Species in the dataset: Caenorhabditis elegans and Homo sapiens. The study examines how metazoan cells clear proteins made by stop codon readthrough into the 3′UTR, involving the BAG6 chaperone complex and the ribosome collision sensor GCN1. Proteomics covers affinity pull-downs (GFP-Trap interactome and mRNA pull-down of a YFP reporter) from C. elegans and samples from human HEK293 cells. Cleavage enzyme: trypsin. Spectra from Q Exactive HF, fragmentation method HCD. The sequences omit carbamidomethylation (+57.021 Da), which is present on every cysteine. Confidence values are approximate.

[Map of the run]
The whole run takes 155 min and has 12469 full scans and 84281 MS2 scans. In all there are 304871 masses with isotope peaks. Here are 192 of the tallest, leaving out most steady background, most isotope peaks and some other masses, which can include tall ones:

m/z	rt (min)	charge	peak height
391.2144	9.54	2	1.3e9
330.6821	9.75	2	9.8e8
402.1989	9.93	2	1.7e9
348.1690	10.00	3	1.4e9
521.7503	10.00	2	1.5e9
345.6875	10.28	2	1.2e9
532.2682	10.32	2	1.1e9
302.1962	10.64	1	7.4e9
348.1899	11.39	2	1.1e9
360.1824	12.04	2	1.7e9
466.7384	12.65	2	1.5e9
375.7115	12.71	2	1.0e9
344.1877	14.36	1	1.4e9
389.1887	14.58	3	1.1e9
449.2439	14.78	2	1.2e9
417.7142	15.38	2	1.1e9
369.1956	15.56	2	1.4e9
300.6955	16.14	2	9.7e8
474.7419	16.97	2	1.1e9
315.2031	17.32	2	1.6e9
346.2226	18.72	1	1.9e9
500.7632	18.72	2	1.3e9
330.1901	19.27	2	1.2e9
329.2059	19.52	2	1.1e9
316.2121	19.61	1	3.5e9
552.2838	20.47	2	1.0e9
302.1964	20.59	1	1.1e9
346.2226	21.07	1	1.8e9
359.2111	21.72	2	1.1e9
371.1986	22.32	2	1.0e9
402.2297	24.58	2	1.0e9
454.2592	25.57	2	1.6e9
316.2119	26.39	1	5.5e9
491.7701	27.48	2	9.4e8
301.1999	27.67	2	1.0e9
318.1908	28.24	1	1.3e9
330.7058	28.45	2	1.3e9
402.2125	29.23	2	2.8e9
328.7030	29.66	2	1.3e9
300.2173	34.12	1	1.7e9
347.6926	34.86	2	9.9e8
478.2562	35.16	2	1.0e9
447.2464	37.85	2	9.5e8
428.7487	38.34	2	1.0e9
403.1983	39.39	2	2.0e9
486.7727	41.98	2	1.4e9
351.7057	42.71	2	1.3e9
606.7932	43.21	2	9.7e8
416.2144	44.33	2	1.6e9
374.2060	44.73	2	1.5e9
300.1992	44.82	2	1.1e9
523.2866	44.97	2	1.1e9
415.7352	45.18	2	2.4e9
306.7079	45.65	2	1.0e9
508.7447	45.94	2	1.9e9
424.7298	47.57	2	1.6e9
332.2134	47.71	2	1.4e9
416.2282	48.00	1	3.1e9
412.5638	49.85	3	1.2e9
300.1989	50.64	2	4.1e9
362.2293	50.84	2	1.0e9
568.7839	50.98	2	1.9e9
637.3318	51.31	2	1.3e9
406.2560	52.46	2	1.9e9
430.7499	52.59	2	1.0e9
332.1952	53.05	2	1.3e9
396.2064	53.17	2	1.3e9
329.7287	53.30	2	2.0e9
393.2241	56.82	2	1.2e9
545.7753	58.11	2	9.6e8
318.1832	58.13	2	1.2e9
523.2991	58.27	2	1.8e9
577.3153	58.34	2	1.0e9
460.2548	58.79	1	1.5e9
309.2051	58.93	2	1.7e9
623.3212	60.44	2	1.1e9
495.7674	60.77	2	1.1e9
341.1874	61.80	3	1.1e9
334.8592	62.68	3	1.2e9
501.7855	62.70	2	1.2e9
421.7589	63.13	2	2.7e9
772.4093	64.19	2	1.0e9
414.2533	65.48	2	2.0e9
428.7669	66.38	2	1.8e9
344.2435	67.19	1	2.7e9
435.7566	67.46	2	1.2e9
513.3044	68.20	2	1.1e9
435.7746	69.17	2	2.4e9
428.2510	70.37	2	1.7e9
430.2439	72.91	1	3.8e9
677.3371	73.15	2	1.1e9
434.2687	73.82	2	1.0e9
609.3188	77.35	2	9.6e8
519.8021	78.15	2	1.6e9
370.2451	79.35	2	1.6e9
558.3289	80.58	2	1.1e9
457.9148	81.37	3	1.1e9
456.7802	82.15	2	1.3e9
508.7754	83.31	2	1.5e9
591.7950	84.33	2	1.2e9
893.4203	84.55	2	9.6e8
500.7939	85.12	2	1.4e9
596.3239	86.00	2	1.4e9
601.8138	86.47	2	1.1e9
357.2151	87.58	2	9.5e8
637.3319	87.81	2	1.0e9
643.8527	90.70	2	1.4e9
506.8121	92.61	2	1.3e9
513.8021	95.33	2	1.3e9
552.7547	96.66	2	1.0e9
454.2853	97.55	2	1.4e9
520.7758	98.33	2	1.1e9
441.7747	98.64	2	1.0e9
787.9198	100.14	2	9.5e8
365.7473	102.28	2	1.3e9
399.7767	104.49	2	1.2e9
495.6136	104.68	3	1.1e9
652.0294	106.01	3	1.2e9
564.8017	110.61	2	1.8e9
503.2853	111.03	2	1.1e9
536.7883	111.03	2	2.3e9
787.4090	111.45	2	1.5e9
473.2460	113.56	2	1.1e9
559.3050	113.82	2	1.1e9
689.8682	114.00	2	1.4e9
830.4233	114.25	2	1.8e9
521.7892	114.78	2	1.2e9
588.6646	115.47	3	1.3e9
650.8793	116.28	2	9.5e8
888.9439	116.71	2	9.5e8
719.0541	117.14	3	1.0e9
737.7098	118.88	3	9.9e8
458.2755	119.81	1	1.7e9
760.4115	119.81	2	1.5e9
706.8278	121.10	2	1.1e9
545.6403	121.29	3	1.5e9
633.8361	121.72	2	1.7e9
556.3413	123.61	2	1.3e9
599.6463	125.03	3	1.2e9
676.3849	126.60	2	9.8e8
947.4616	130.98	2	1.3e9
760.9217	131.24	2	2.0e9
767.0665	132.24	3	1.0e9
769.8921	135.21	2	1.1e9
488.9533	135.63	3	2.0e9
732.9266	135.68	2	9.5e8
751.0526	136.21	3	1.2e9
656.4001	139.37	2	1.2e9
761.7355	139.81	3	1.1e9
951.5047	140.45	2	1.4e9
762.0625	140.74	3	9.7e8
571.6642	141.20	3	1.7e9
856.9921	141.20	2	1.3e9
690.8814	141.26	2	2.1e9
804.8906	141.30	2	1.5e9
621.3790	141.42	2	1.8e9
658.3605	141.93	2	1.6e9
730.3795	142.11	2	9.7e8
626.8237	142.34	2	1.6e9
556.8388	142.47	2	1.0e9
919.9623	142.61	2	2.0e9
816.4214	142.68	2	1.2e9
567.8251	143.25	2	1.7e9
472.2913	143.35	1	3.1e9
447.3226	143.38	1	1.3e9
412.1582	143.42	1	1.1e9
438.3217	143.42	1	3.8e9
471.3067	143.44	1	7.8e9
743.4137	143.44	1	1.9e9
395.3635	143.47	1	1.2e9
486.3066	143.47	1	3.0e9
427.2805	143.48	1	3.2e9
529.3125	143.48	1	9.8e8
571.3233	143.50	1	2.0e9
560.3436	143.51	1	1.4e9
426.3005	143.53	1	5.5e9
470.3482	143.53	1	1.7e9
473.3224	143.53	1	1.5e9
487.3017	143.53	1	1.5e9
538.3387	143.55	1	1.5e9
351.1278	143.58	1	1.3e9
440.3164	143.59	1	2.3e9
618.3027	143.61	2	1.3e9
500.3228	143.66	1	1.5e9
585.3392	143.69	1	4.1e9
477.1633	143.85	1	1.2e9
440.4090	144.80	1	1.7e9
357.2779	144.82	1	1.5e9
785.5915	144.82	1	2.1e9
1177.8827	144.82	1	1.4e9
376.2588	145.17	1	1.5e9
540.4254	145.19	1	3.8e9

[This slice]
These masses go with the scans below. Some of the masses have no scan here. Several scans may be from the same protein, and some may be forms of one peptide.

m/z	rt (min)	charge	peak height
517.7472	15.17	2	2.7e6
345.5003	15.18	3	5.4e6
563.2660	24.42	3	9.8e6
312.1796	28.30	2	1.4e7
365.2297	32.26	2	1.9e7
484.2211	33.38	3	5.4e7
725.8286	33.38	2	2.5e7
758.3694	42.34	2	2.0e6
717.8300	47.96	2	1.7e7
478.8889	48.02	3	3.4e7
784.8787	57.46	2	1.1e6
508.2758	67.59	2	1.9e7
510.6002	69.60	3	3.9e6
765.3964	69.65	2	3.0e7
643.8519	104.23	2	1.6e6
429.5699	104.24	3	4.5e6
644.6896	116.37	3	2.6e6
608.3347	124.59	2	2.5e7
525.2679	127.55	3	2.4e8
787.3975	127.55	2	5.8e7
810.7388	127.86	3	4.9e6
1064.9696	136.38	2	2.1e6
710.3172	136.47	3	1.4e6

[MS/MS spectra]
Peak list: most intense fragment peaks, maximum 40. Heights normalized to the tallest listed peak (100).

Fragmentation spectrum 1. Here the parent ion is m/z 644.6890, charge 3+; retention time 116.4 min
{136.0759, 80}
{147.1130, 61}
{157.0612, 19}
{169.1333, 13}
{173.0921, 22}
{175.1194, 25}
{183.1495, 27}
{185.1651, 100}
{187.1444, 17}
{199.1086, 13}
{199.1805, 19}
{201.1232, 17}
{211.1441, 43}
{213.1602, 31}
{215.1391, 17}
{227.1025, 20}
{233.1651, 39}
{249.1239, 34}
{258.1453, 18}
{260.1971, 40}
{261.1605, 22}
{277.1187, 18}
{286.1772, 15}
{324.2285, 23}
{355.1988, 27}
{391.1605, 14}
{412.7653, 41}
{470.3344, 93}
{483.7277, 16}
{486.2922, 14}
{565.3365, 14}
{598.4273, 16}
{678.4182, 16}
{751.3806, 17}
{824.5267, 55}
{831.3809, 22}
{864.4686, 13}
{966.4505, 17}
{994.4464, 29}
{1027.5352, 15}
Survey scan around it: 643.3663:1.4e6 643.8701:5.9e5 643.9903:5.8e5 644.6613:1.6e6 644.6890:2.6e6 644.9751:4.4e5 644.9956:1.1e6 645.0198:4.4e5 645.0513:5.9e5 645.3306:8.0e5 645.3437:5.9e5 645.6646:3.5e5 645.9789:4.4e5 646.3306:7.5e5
Peak annotations: y1 147.1130 | y2 260.1971 | y3^2 187.1444 | y4 470.3344 | y5 598.4273 | y7 824.5267 | y7^2 412.7653 | b2 277.1187 | b3 391.1605 | b7 831.3809 | b8 994.4464 | a2 249.1239 | a8 966.4505 | internal LP-CO 183.1495 | internal PE-CO 199.1086 | internal LP 211.1441 | internal PE 227.1025 | internal EK 258.1453 | internal PIL 324.2285 | internal PEK 355.1988 | internal PEKPI 565.3365 | internal PEKPIL 678.4182 | imm. Y 136.0759
Plausible peptides: {"FENVHFGYLPEKPILK picked at isotope +1": 0.99}
From: Iron-sulfur clusters transporter ABCB7, mitochondrial (abtm-1, G4SRS5)

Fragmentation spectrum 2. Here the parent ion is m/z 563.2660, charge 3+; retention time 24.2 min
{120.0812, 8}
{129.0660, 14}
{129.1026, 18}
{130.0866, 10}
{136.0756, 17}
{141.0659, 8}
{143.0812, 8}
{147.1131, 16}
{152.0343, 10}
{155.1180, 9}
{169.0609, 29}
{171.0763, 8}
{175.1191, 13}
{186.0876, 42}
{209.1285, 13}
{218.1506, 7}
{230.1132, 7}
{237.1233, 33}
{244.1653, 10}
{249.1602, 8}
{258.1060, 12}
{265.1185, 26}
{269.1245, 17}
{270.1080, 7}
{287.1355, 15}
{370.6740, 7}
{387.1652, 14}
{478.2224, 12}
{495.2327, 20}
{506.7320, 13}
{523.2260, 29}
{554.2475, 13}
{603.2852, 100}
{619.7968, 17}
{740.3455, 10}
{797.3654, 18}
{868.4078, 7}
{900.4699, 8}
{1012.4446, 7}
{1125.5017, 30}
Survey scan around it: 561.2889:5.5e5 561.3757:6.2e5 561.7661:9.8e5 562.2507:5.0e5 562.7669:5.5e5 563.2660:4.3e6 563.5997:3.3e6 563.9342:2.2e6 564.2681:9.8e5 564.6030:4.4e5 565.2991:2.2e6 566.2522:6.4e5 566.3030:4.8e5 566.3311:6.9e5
Peak annotations: y1 175.1191 | y6 603.2852 | y7 740.3455 | y7^2 370.6740 | y8 797.3654 | y9 868.4078 | y10^2 478.2224 | y11^2 506.7320 | y12 1125.5017 | y13^2 619.7968 | b2 186.0876 | b3 287.1355 | y12-H2O^2 554.2475 | b2-NH3 169.0609 | b3-H2O 269.1245 | b3-NH3 270.1080 | internal AG 129.0660 | internal P[Oxidation]G-CO 143.0812 | internal P[Oxidation]G 171.0763 | internal QT 230.1132 | internal TY-CO 237.1233 | internal TY 265.1185 | internal P[Oxidation]GSAGH 523.2260 | imm. Y 136.0756
Plausible peptides: {"GQTYLP[Oxidation]GSAGHP[Oxidation]GNSGR": 0.75}
From: Nematode cuticle collagen N-terminal domain-containing protein (col-106, Q8MXT6), if the peptide is right

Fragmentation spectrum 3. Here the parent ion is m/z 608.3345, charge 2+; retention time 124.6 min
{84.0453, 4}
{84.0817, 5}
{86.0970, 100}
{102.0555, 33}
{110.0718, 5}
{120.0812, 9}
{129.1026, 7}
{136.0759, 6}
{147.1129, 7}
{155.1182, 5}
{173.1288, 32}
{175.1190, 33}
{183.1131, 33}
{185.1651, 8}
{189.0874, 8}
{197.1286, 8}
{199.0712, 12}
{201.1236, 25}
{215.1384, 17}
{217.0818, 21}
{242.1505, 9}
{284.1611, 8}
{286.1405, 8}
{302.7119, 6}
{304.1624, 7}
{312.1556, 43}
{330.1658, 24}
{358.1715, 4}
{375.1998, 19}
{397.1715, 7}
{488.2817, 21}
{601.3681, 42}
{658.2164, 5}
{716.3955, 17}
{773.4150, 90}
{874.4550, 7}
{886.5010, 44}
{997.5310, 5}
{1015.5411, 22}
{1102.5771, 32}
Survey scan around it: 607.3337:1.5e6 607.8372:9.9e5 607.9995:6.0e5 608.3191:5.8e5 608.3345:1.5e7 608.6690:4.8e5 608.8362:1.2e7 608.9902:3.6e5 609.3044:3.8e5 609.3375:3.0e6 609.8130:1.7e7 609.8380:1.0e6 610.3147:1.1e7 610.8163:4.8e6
Peak annotations: y1 175.1190 | y2 304.1624 | y3 375.1998 | y4 488.2817 | y5 601.3681 | y6 716.3955 | y7 773.4150 | y8 886.5010 | y9 1015.5411 | y10 1102.5771 | b2 201.1236 | b3 330.1658 | y3-NH3 358.1715 | y9-H2O 997.5310 | b2-H2O 183.1131 | b3-H2O 312.1556 | a2 173.1288 | internal SE-CO 189.0874 | internal SE-H2O 199.0712 | internal SE 217.0818 | internal LGD 286.1405 | imm. E-H2O 84.0453 | imm. L/I 86.0970 | imm. E 102.0555
Plausible peptides: {"LSELGDLLAER": 0.99}
From: Integrin beta pat-3 (pat-3, Q27874)

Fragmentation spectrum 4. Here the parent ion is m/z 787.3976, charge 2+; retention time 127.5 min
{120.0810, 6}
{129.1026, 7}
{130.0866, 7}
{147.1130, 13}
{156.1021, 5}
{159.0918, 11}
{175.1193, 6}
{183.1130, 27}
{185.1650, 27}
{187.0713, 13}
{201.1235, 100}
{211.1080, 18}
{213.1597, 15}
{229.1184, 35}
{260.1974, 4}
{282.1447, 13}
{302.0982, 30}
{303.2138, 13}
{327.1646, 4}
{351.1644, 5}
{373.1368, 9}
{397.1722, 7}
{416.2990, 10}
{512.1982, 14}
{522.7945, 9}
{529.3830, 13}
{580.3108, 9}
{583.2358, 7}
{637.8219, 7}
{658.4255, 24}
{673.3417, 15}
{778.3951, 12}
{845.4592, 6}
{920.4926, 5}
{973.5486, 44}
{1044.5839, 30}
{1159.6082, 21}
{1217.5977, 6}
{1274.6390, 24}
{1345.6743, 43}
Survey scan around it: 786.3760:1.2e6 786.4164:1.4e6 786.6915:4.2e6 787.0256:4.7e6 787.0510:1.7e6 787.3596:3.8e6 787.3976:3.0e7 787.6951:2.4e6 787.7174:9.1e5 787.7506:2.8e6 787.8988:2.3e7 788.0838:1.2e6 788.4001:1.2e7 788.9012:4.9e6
Peak annotations: y1 147.1130 | y2 303.2138 | y3 416.2990 | y4 529.3830 | y5 658.4255 | y7 973.5486 | y8 1044.5839 | y8^2 522.7945 | y9 1159.6082 | y9^2 580.3108 | y10 1274.6390 | y10^2 637.8219 | y11 1345.6743 | y11^2 673.3417 | b2 229.1184 | y1-H2O 129.1026 | y1-NH3 130.0866 | b2-H2O 211.1080 | b3-H2O 282.1447 | b4-H2O 397.1722 | b5-H2O 512.1982 | b6-H2O 583.2358 | a2 201.1235 | prec-H2O^2 778.3951 | internal AD 187.0713 | internal ADD 302.0982 | internal ADDA 373.1368 | imm. W 159.0918
Plausible peptides: {"EVADDAWEELLRK": 0.99}
From: Nematode cuticle collagen N-terminal domain-containing protein (col-106, Q8MXT6)

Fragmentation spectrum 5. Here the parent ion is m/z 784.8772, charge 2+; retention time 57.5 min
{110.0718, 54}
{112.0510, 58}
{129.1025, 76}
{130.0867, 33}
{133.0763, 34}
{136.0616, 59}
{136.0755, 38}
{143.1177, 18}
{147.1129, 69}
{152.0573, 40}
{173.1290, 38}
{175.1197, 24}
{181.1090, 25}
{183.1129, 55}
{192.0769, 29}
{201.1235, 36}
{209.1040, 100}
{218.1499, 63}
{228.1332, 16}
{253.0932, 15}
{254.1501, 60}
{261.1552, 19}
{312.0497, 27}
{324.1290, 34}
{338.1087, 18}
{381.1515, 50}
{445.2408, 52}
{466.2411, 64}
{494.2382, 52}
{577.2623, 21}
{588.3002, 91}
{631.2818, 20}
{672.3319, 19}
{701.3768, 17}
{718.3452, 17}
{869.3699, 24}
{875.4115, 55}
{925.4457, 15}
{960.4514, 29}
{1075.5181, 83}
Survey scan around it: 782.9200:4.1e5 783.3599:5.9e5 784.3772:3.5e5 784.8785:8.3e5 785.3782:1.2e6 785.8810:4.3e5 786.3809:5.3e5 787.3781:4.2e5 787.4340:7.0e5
Peak annotations: y1 147.1129 | y2 261.1552 | y4 445.2408 | y10 1075.5181 | b2 209.1040 | b3 324.1290 | b4 381.1515 | b5 494.2382 | y1-H2O 129.1025 | y1-NH3 130.0867 | y9-H2O 960.4514 | a2 181.1090 | a5 466.2411 | internal PFNSAN 631.2818 | imm. H 110.0718
Plausible peptides: {"AHDGLPFNSANPSNK": 0.99}
From: PIP-1 (spn-4, G5EF02)

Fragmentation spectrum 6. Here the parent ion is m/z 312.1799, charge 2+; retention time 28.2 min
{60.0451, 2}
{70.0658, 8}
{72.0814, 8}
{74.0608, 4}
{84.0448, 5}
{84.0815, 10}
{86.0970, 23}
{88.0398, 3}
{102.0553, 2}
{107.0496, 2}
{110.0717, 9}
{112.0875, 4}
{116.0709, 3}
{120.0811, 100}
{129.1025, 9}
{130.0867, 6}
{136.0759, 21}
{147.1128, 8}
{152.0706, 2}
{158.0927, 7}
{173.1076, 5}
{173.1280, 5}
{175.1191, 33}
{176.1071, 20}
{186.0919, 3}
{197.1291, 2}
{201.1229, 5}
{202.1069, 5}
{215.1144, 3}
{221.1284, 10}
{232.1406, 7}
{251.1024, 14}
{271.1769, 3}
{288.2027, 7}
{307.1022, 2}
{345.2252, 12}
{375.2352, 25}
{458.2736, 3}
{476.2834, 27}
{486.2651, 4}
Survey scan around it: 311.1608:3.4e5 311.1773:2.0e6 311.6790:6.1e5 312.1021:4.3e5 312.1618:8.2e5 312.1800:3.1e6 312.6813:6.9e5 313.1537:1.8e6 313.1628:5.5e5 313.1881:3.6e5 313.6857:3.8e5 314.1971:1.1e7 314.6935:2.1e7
Peak annotations: no ion series assigned
Plausible peptides: unknown

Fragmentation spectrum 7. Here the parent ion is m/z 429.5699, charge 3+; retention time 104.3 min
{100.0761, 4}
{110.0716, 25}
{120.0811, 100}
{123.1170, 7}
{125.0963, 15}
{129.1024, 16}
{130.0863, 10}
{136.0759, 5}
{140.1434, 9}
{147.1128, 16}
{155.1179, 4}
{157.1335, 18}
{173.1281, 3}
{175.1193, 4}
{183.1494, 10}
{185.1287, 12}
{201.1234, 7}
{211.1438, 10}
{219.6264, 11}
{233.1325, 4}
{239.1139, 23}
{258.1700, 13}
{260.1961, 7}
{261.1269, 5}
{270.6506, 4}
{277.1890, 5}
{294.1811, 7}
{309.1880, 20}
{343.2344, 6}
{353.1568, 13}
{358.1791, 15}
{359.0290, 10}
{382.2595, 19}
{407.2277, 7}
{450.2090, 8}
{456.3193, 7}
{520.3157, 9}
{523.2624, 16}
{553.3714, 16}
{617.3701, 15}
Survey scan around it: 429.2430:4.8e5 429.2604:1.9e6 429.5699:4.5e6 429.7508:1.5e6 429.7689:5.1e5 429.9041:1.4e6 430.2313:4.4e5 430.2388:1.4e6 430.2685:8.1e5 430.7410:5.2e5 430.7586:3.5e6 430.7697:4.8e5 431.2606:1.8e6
Peak annotations: y1 147.1128 | y2 260.1961 | y3 407.2277 | y4 520.3157 | y5 617.3701 | y5^2 309.1880 | b2 239.1139 | b3 353.1568 | b5 523.2624 | y1-H2O 129.1024 | y1-NH3 130.0863 | y3-CH4SO 343.2344 | y4-CH4SO 456.3193 | y5-CH4SO 553.3714 | y5-CH4SO^2 277.1890 | internal PL-CO 183.1494 | internal PL 211.1438 | internal LM[Oxidation]-CO 233.1325 | internal LM[Oxidation] 261.1269 | internal PLM[Oxidation] 358.1791 | imm. H 110.0716 | imm. F 120.0811
Plausible peptides: {"THNIGFPLM[Oxidation]IK": 0.99}
From: Acetyl-CoA carboxylase (pod-2, H2L0M0)

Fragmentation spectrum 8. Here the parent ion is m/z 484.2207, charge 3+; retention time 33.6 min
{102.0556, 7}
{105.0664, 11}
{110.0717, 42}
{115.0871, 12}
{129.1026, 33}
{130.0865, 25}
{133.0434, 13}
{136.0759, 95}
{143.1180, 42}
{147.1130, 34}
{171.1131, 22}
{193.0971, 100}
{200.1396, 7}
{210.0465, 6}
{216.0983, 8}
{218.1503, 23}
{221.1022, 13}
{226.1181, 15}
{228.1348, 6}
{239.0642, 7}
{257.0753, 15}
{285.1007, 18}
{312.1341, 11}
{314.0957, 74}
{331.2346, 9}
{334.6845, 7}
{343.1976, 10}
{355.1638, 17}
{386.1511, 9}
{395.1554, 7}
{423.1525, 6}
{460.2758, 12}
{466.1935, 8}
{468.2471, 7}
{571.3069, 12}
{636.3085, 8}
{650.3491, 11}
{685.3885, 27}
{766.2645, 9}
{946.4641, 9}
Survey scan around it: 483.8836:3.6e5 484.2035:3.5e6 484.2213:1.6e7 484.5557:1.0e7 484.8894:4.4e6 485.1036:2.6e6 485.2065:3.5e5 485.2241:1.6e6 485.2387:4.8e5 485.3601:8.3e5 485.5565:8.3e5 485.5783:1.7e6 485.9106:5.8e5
Peak annotations: y1 147.1130 | y2 218.1503 | y3 331.2346 | y4 460.2758 | y6 685.3885 | y6^2 343.1976 | y8 946.4641 | b6 766.2645 | y1-H2O 129.1026 | y1-NH3 130.0865 | y2-H2O 200.1396 | y5-NH3 571.3069 | y6-NH3^2 334.6845 | b7-H2O^2 423.1525 | a2 193.0971 | internal PQ 226.1181 | internal M[Oxidation]H 285.1007 | internal PQE 355.1638 | internal M[Oxidation]HT 386.1511 | internal PQEL 468.2471 | imm. E 102.0556 | imm. H 110.0717 | imm. C(cam) 133.0434 | imm. Y 136.0759
Plausible peptides: {"GYM[Oxidation]HTCPQELAK": 0.99}
From: Mitochondrial cytochrome c oxidase subunit VIc/VIIs domain-containing protein (cox-6c, O76367)

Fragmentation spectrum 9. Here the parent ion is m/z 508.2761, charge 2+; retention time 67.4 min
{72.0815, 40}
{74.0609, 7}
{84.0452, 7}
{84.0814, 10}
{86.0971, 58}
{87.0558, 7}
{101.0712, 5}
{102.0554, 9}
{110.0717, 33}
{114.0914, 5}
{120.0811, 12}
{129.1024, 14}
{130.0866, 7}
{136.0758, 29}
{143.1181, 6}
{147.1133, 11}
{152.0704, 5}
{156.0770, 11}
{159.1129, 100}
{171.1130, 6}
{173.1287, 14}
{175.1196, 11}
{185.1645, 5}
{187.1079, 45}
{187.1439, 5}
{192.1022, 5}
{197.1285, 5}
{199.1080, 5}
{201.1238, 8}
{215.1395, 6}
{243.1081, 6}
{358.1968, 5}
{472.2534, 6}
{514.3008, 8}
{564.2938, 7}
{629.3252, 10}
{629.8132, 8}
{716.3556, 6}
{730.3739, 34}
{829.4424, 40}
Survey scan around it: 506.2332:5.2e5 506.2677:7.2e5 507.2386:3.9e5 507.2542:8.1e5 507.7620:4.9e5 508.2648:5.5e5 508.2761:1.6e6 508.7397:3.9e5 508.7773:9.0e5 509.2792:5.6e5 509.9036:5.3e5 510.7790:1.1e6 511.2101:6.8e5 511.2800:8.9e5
Peak annotations: y3 358.1968 | y4 514.3008 | y5 629.3252 | y6 730.3739 | y7 829.4424 | b2 187.1079 | y1-H2O 114.0914 | a2 159.1129 | internal VT-CO 173.1287 | internal VT 201.1238 | internal VTDR 472.2534 | imm. V 72.0815 | imm. T 74.0609 | imm. E-H2O 84.0452 | imm. L/I 86.0971 | imm. E 102.0554
Plausible peptides: {"SVVTDRPEI": 0.99}
From: SSD domain-containing protein (ptr-23, G5EE13)

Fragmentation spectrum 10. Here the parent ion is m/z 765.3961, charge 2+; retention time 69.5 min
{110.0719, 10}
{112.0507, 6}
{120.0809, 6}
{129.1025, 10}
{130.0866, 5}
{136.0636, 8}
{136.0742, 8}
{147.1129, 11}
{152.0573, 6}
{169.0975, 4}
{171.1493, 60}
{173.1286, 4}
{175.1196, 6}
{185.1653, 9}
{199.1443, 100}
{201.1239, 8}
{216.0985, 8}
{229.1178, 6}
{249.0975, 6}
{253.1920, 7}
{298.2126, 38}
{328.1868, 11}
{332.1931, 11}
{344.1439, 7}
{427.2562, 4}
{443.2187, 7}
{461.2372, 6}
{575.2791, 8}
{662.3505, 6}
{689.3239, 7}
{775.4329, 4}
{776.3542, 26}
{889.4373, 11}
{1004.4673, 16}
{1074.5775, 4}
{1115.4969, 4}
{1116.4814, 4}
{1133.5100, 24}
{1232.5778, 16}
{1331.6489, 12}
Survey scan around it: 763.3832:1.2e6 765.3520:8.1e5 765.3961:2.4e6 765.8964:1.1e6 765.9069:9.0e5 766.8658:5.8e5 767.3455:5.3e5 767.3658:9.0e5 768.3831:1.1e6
Peak annotations: y1 147.1129 | y3 332.1931 | y4 461.2372 | y5 575.2791 | y6 689.3239 | y7 776.3542 | y8 889.4373 | y9 1004.4673 | y10 1133.5100 | y11 1232.5778 | y12 1331.6489 | b2 199.1443 | b3 298.2126 | y1-H2O 129.1025 | y1-NH3 130.0866 | y10-H2O 1115.4969 | y10-NH3 1116.4814 | a2 171.1493 | internal IS-CO 173.1286 | internal IS 201.1239 | internal VE 229.1178 | internal VVE 328.1868 | internal VED 344.1439 | internal VVVE 427.2562
Plausible peptides: {"VVVVEDISNNEGQK": 0.99}
From: Uncharacterized protein C51G7.4 (C51G7.4, Q9N5W1)

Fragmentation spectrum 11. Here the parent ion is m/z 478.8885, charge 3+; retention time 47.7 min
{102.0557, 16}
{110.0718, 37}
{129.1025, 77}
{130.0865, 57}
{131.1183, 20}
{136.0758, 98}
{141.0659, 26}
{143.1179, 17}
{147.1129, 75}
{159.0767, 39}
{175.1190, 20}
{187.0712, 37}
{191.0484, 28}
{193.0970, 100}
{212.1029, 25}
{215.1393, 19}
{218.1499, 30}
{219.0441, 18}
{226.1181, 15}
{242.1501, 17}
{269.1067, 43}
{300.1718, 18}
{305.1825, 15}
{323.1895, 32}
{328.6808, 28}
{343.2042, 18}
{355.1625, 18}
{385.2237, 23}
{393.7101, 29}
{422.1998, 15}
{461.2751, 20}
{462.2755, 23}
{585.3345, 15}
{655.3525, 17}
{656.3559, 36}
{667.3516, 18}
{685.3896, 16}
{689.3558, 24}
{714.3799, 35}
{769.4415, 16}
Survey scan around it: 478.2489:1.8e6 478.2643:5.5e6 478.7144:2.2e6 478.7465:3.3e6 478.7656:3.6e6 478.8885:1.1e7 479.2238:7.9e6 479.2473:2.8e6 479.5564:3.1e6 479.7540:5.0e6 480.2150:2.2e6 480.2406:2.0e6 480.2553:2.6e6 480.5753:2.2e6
Relative to scan 8, this peptide measures about 16.00 Da lighter. The peaks in common include scan 8's y1, y2, y6 and y6^2.
Peak annotations: y1 147.1129 | y2 218.1499 | y6 685.3896 | y6^2 343.2042 | y1-H2O 129.1025 | y1-NH3 130.0865 | a2 193.0970 | internal PQE 355.1625 | imm. E 102.0557 | imm. H 110.0718 | imm. Y 136.0758
Plausible peptides: {"GYMHTCPQELAK": 0.90}
From: Mitochondrial cytochrome c oxidase subunit VIc/VIIs domain-containing protein (cox-6c, O76367)

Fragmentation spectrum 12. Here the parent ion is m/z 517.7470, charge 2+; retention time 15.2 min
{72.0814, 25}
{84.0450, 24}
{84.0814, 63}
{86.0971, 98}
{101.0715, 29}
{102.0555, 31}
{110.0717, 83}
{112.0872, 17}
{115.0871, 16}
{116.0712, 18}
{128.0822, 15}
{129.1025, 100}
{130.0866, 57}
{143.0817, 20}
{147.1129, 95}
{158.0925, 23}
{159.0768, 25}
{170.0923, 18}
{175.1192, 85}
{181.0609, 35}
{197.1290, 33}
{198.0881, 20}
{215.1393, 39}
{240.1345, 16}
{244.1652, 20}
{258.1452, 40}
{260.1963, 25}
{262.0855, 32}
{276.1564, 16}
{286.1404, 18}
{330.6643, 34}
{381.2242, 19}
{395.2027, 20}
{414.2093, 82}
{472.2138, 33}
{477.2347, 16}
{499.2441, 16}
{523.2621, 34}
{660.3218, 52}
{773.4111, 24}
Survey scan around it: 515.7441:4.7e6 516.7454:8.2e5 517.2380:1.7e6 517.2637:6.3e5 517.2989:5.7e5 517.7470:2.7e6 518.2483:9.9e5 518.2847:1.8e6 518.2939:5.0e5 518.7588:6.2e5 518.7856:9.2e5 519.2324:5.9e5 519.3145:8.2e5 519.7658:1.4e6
Peak annotations: y1 175.1192 | y3 395.2027 | y4 523.2621 | y5 660.3218 | y5^2 330.6643 | y6 773.4111 | b2 262.0855 | y1-NH3 158.0925 | b2-CH4SO 198.0881 | imm. Q-NH3 84.0450 | imm. L/I 86.0971 | imm. Q 101.0715 | imm. H 110.0717 | imm. R-NH3 112.0872
Plausible peptides: {"NM[Oxidation]LHQYGR": 0.99}
From: Mitochondrial cytochrome c oxidase subunit VIc/VIIs domain-containing protein (cox-6c, O76367)

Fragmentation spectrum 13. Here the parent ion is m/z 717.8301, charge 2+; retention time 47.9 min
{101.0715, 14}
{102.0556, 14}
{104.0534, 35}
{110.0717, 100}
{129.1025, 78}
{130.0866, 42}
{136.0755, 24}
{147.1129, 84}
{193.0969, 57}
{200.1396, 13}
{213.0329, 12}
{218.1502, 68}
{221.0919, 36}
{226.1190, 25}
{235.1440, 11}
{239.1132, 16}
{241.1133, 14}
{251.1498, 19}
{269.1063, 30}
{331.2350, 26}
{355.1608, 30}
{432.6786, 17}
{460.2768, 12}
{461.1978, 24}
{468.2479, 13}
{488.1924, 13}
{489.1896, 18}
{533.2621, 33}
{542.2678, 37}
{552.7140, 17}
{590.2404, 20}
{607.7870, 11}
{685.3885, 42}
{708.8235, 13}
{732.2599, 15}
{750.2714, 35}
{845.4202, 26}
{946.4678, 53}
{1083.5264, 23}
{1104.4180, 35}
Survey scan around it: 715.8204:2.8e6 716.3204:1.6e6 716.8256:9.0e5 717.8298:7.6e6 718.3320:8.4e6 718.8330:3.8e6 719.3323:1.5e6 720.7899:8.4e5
Same neutral mass as scan 11, at another charge and at about the same time. Recurring here: scan 11's y1, y2 and y6.
Peak annotations: y1 147.1129 | y2 218.1502 | y3 331.2350 | y4 460.2768 | y6 685.3885 | y7 845.4202 | y8 946.4678 | y9 1083.5264 | y9^2 542.2678 | y10^2 607.7870 | b2 221.0919 | b4 489.1896 | b5 590.2404 | b6 750.2714 | b8^2 488.1924 | b9 1104.4180 | b9^2 552.7140 | y1-H2O 129.1025 | y1-NH3 130.0866 | y2-H2O 200.1396 | y9-H2O^2 533.2621 | b6-H2O 732.2599 | a2 193.0969 | a4 461.1978 | prec-H2O^2 708.8235 | internal PQ 226.1190 | internal HT 239.1132 | internal MH-CO 241.1133 | internal MH 269.1063 | internal PQE 355.1608 | internal PQEL 468.2479 | imm. Q 101.0715 | imm. E 102.0556 | imm. M 104.0534 | imm. H 110.0717 | imm. Y 136.0755
Plausible peptides: {"GYMHTCPQELAK": 0.99}
From: Mitochondrial cytochrome c oxidase subunit VIc/VIIs domain-containing protein (cox-6c, O76367)

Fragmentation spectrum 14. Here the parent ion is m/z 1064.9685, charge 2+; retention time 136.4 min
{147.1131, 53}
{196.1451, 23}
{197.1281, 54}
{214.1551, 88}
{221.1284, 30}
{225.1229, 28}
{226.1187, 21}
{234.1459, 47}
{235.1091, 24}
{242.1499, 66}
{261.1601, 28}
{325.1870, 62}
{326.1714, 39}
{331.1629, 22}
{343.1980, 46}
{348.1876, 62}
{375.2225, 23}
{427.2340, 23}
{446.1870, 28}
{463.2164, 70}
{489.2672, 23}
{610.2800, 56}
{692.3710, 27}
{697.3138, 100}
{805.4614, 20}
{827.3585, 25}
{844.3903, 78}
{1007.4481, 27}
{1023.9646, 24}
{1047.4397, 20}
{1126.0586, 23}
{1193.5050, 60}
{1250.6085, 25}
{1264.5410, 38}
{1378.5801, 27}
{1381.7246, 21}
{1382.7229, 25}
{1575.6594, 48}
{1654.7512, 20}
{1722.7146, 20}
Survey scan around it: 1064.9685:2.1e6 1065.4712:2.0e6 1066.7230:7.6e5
Peak annotations: y1 147.1131 | y2 234.1459 | y3 348.1876 | y4 463.2164 | y5 610.2800 | y6 697.3138 | y7 844.3903 | y8 1007.4481 | y10 1193.5050 | y11 1264.5410 | y12 1378.5801 | b2 242.1499 | b3 343.1980 | y3-NH3 331.1629 | y4-NH3 446.1870 | y7-NH3 827.3585 | b2-NH3 225.1229 | b3-H2O 325.1870 | b3-NH3 326.1714 | b10-H2O 1047.4397 | a2 214.1551 | internal FS 235.1091
Plausible peptides: {"QLTFGGM[Oxidation]NAEGYFSFDNSK": 0.99}
From: Protein TolB (tag-10, G5EG67)

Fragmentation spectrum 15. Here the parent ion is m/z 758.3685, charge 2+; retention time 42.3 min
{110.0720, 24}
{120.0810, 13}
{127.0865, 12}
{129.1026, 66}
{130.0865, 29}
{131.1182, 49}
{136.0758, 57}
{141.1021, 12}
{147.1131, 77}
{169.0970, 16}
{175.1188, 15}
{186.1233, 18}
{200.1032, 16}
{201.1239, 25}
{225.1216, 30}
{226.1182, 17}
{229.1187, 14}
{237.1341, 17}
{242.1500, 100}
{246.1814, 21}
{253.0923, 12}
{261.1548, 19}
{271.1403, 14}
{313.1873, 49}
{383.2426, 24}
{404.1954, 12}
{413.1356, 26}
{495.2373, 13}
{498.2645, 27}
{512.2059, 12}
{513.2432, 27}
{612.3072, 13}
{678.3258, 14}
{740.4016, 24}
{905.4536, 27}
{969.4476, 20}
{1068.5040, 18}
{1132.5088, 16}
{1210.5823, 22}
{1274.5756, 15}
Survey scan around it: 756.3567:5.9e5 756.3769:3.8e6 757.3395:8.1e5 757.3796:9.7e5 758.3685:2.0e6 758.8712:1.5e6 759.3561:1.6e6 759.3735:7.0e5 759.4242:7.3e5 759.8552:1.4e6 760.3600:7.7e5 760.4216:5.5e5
Peak annotations: y1 147.1131 | y5 678.3258 | y7 969.4476 | y8 1132.5088 | y10 1274.5756 | b2 242.1500 | b3 313.1873 | y1-H2O 129.1026 | y1-NH3 130.0865 | y3-H2O 404.1954 | y7-CH4SO 905.4536 | y10-CH4SO 1210.5823 | b2-NH3 225.1216 | internal QAA 271.1403 | internal QQQQ 513.2432 | imm. Y 136.0758
Plausible peptides: {"LQAAYYQQQQM[Oxidation]K": 0.99}
From: Uncharacterized protein C51G7.4 (C51G7.4, Q9N5W1)

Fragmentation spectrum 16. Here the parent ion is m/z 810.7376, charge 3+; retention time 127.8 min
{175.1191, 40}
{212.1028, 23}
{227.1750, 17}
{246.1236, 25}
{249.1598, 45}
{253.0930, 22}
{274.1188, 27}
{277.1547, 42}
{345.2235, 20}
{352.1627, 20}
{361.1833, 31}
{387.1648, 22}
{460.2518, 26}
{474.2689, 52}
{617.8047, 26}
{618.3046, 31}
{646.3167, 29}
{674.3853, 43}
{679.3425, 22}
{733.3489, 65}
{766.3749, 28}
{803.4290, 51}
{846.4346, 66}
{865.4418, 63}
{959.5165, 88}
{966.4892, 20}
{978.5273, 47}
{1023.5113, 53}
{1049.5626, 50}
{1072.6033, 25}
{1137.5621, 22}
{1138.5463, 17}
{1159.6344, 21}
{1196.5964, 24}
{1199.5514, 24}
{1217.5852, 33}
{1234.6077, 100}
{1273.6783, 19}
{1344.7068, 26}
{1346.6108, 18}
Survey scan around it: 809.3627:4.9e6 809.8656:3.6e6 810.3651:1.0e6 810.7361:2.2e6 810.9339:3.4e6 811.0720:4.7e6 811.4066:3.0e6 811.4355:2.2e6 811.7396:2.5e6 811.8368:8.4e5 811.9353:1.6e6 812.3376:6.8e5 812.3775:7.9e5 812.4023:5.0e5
Peak annotations: y1 175.1191 | y3 361.1833 | y4 460.2518 | y6 674.3853 | y7 803.4290 | y8 966.4892 | y9 1023.5113 | y10 1137.5621 | y11 1234.6077 | y11^2 617.8047 | b6 679.3425 | b7 766.3749 | b8 865.4418 | b9 978.5273 | b10 1049.5626 | b11 1196.5964 | y11-NH3 1217.5852 | internal PN 212.1028 | y11^2 13C 618.3046
Plausible peptides: {"LADLHESVLAM[Oxidation]PNGYETLVGER": 0.99}
From: Iron-sulfur clusters transporter ABCB7, mitochondrial (abtm-1, G4SRS5)

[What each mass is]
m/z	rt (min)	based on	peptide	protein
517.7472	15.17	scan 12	NM[Oxidation]LHQYGR	cox-6c
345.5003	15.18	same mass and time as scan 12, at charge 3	NM[Oxidation]LHQYGR	cox-6c
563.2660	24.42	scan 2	GQTYLP[Oxidation]GSAGHP[Oxidation]GNSGR (uncertain)	col-106, if the peptide is right
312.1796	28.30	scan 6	unlabelled	-
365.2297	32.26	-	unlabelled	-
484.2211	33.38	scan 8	GYM[Oxidation]HTCPQELAK	cox-6c
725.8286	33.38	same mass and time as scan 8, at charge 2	GYM[Oxidation]HTCPQELAK	cox-6c
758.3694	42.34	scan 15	LQAAYYQQQQM[Oxidation]K	C51G7.4
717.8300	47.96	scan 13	GYMHTCPQELAK	cox-6c
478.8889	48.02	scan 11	GYMHTCPQELAK	cox-6c
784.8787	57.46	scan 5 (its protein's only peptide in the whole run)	AHDGLPFNSANPSNK	spn-4 (rests on one peptide)
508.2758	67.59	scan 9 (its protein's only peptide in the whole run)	SVVTDRPEI	ptr-23 (rests on one peptide)
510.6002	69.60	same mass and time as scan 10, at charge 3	VVVVEDISNNEGQK	C51G7.4
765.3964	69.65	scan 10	VVVVEDISNNEGQK	C51G7.4
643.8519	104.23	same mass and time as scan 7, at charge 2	THNIGFPLM[Oxidation]IK	pod-2
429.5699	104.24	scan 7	THNIGFPLM[Oxidation]IK	pod-2
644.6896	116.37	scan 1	FENVHFGYLPEKPILK picked at isotope +1	abtm-1
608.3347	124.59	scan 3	LSELGDLLAER	pat-3
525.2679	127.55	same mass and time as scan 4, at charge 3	EVADDAWEELLRK	col-106
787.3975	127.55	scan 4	EVADDAWEELLRK	col-106
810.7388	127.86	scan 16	LADLHESVLAM[Oxidation]PNGYETLVGER	abtm-1
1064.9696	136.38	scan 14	QLTFGGM[Oxidation]NAEGYFSFDNSK	tag-10
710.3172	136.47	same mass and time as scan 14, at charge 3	QLTFGGM[Oxidation]NAEGYFSFDNSK	tag-10

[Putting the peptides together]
- Scans 1 and 16: 2 peptides of Iron-sulfur clusters transporter ABCB7, mitochondrial (abtm-1, G4SRS5). These scans cover residues 437-452 and 547-568 of its 704 residues.
- Scans 8, 11, 12 and 13: 2 peptides of Mitochondrial cytochrome c oxidase subunit VIc/VIIs domain-containing protein (cox-6c, O76367). These scans cover residues 9-16 and 67-78 of its 90 residues.
- Scans 10 and 15: 2 peptides of Uncharacterized protein C51G7.4 (C51G7.4, Q9N5W1). These scans cover residues 156-169 and 230-241 of its 579 residues.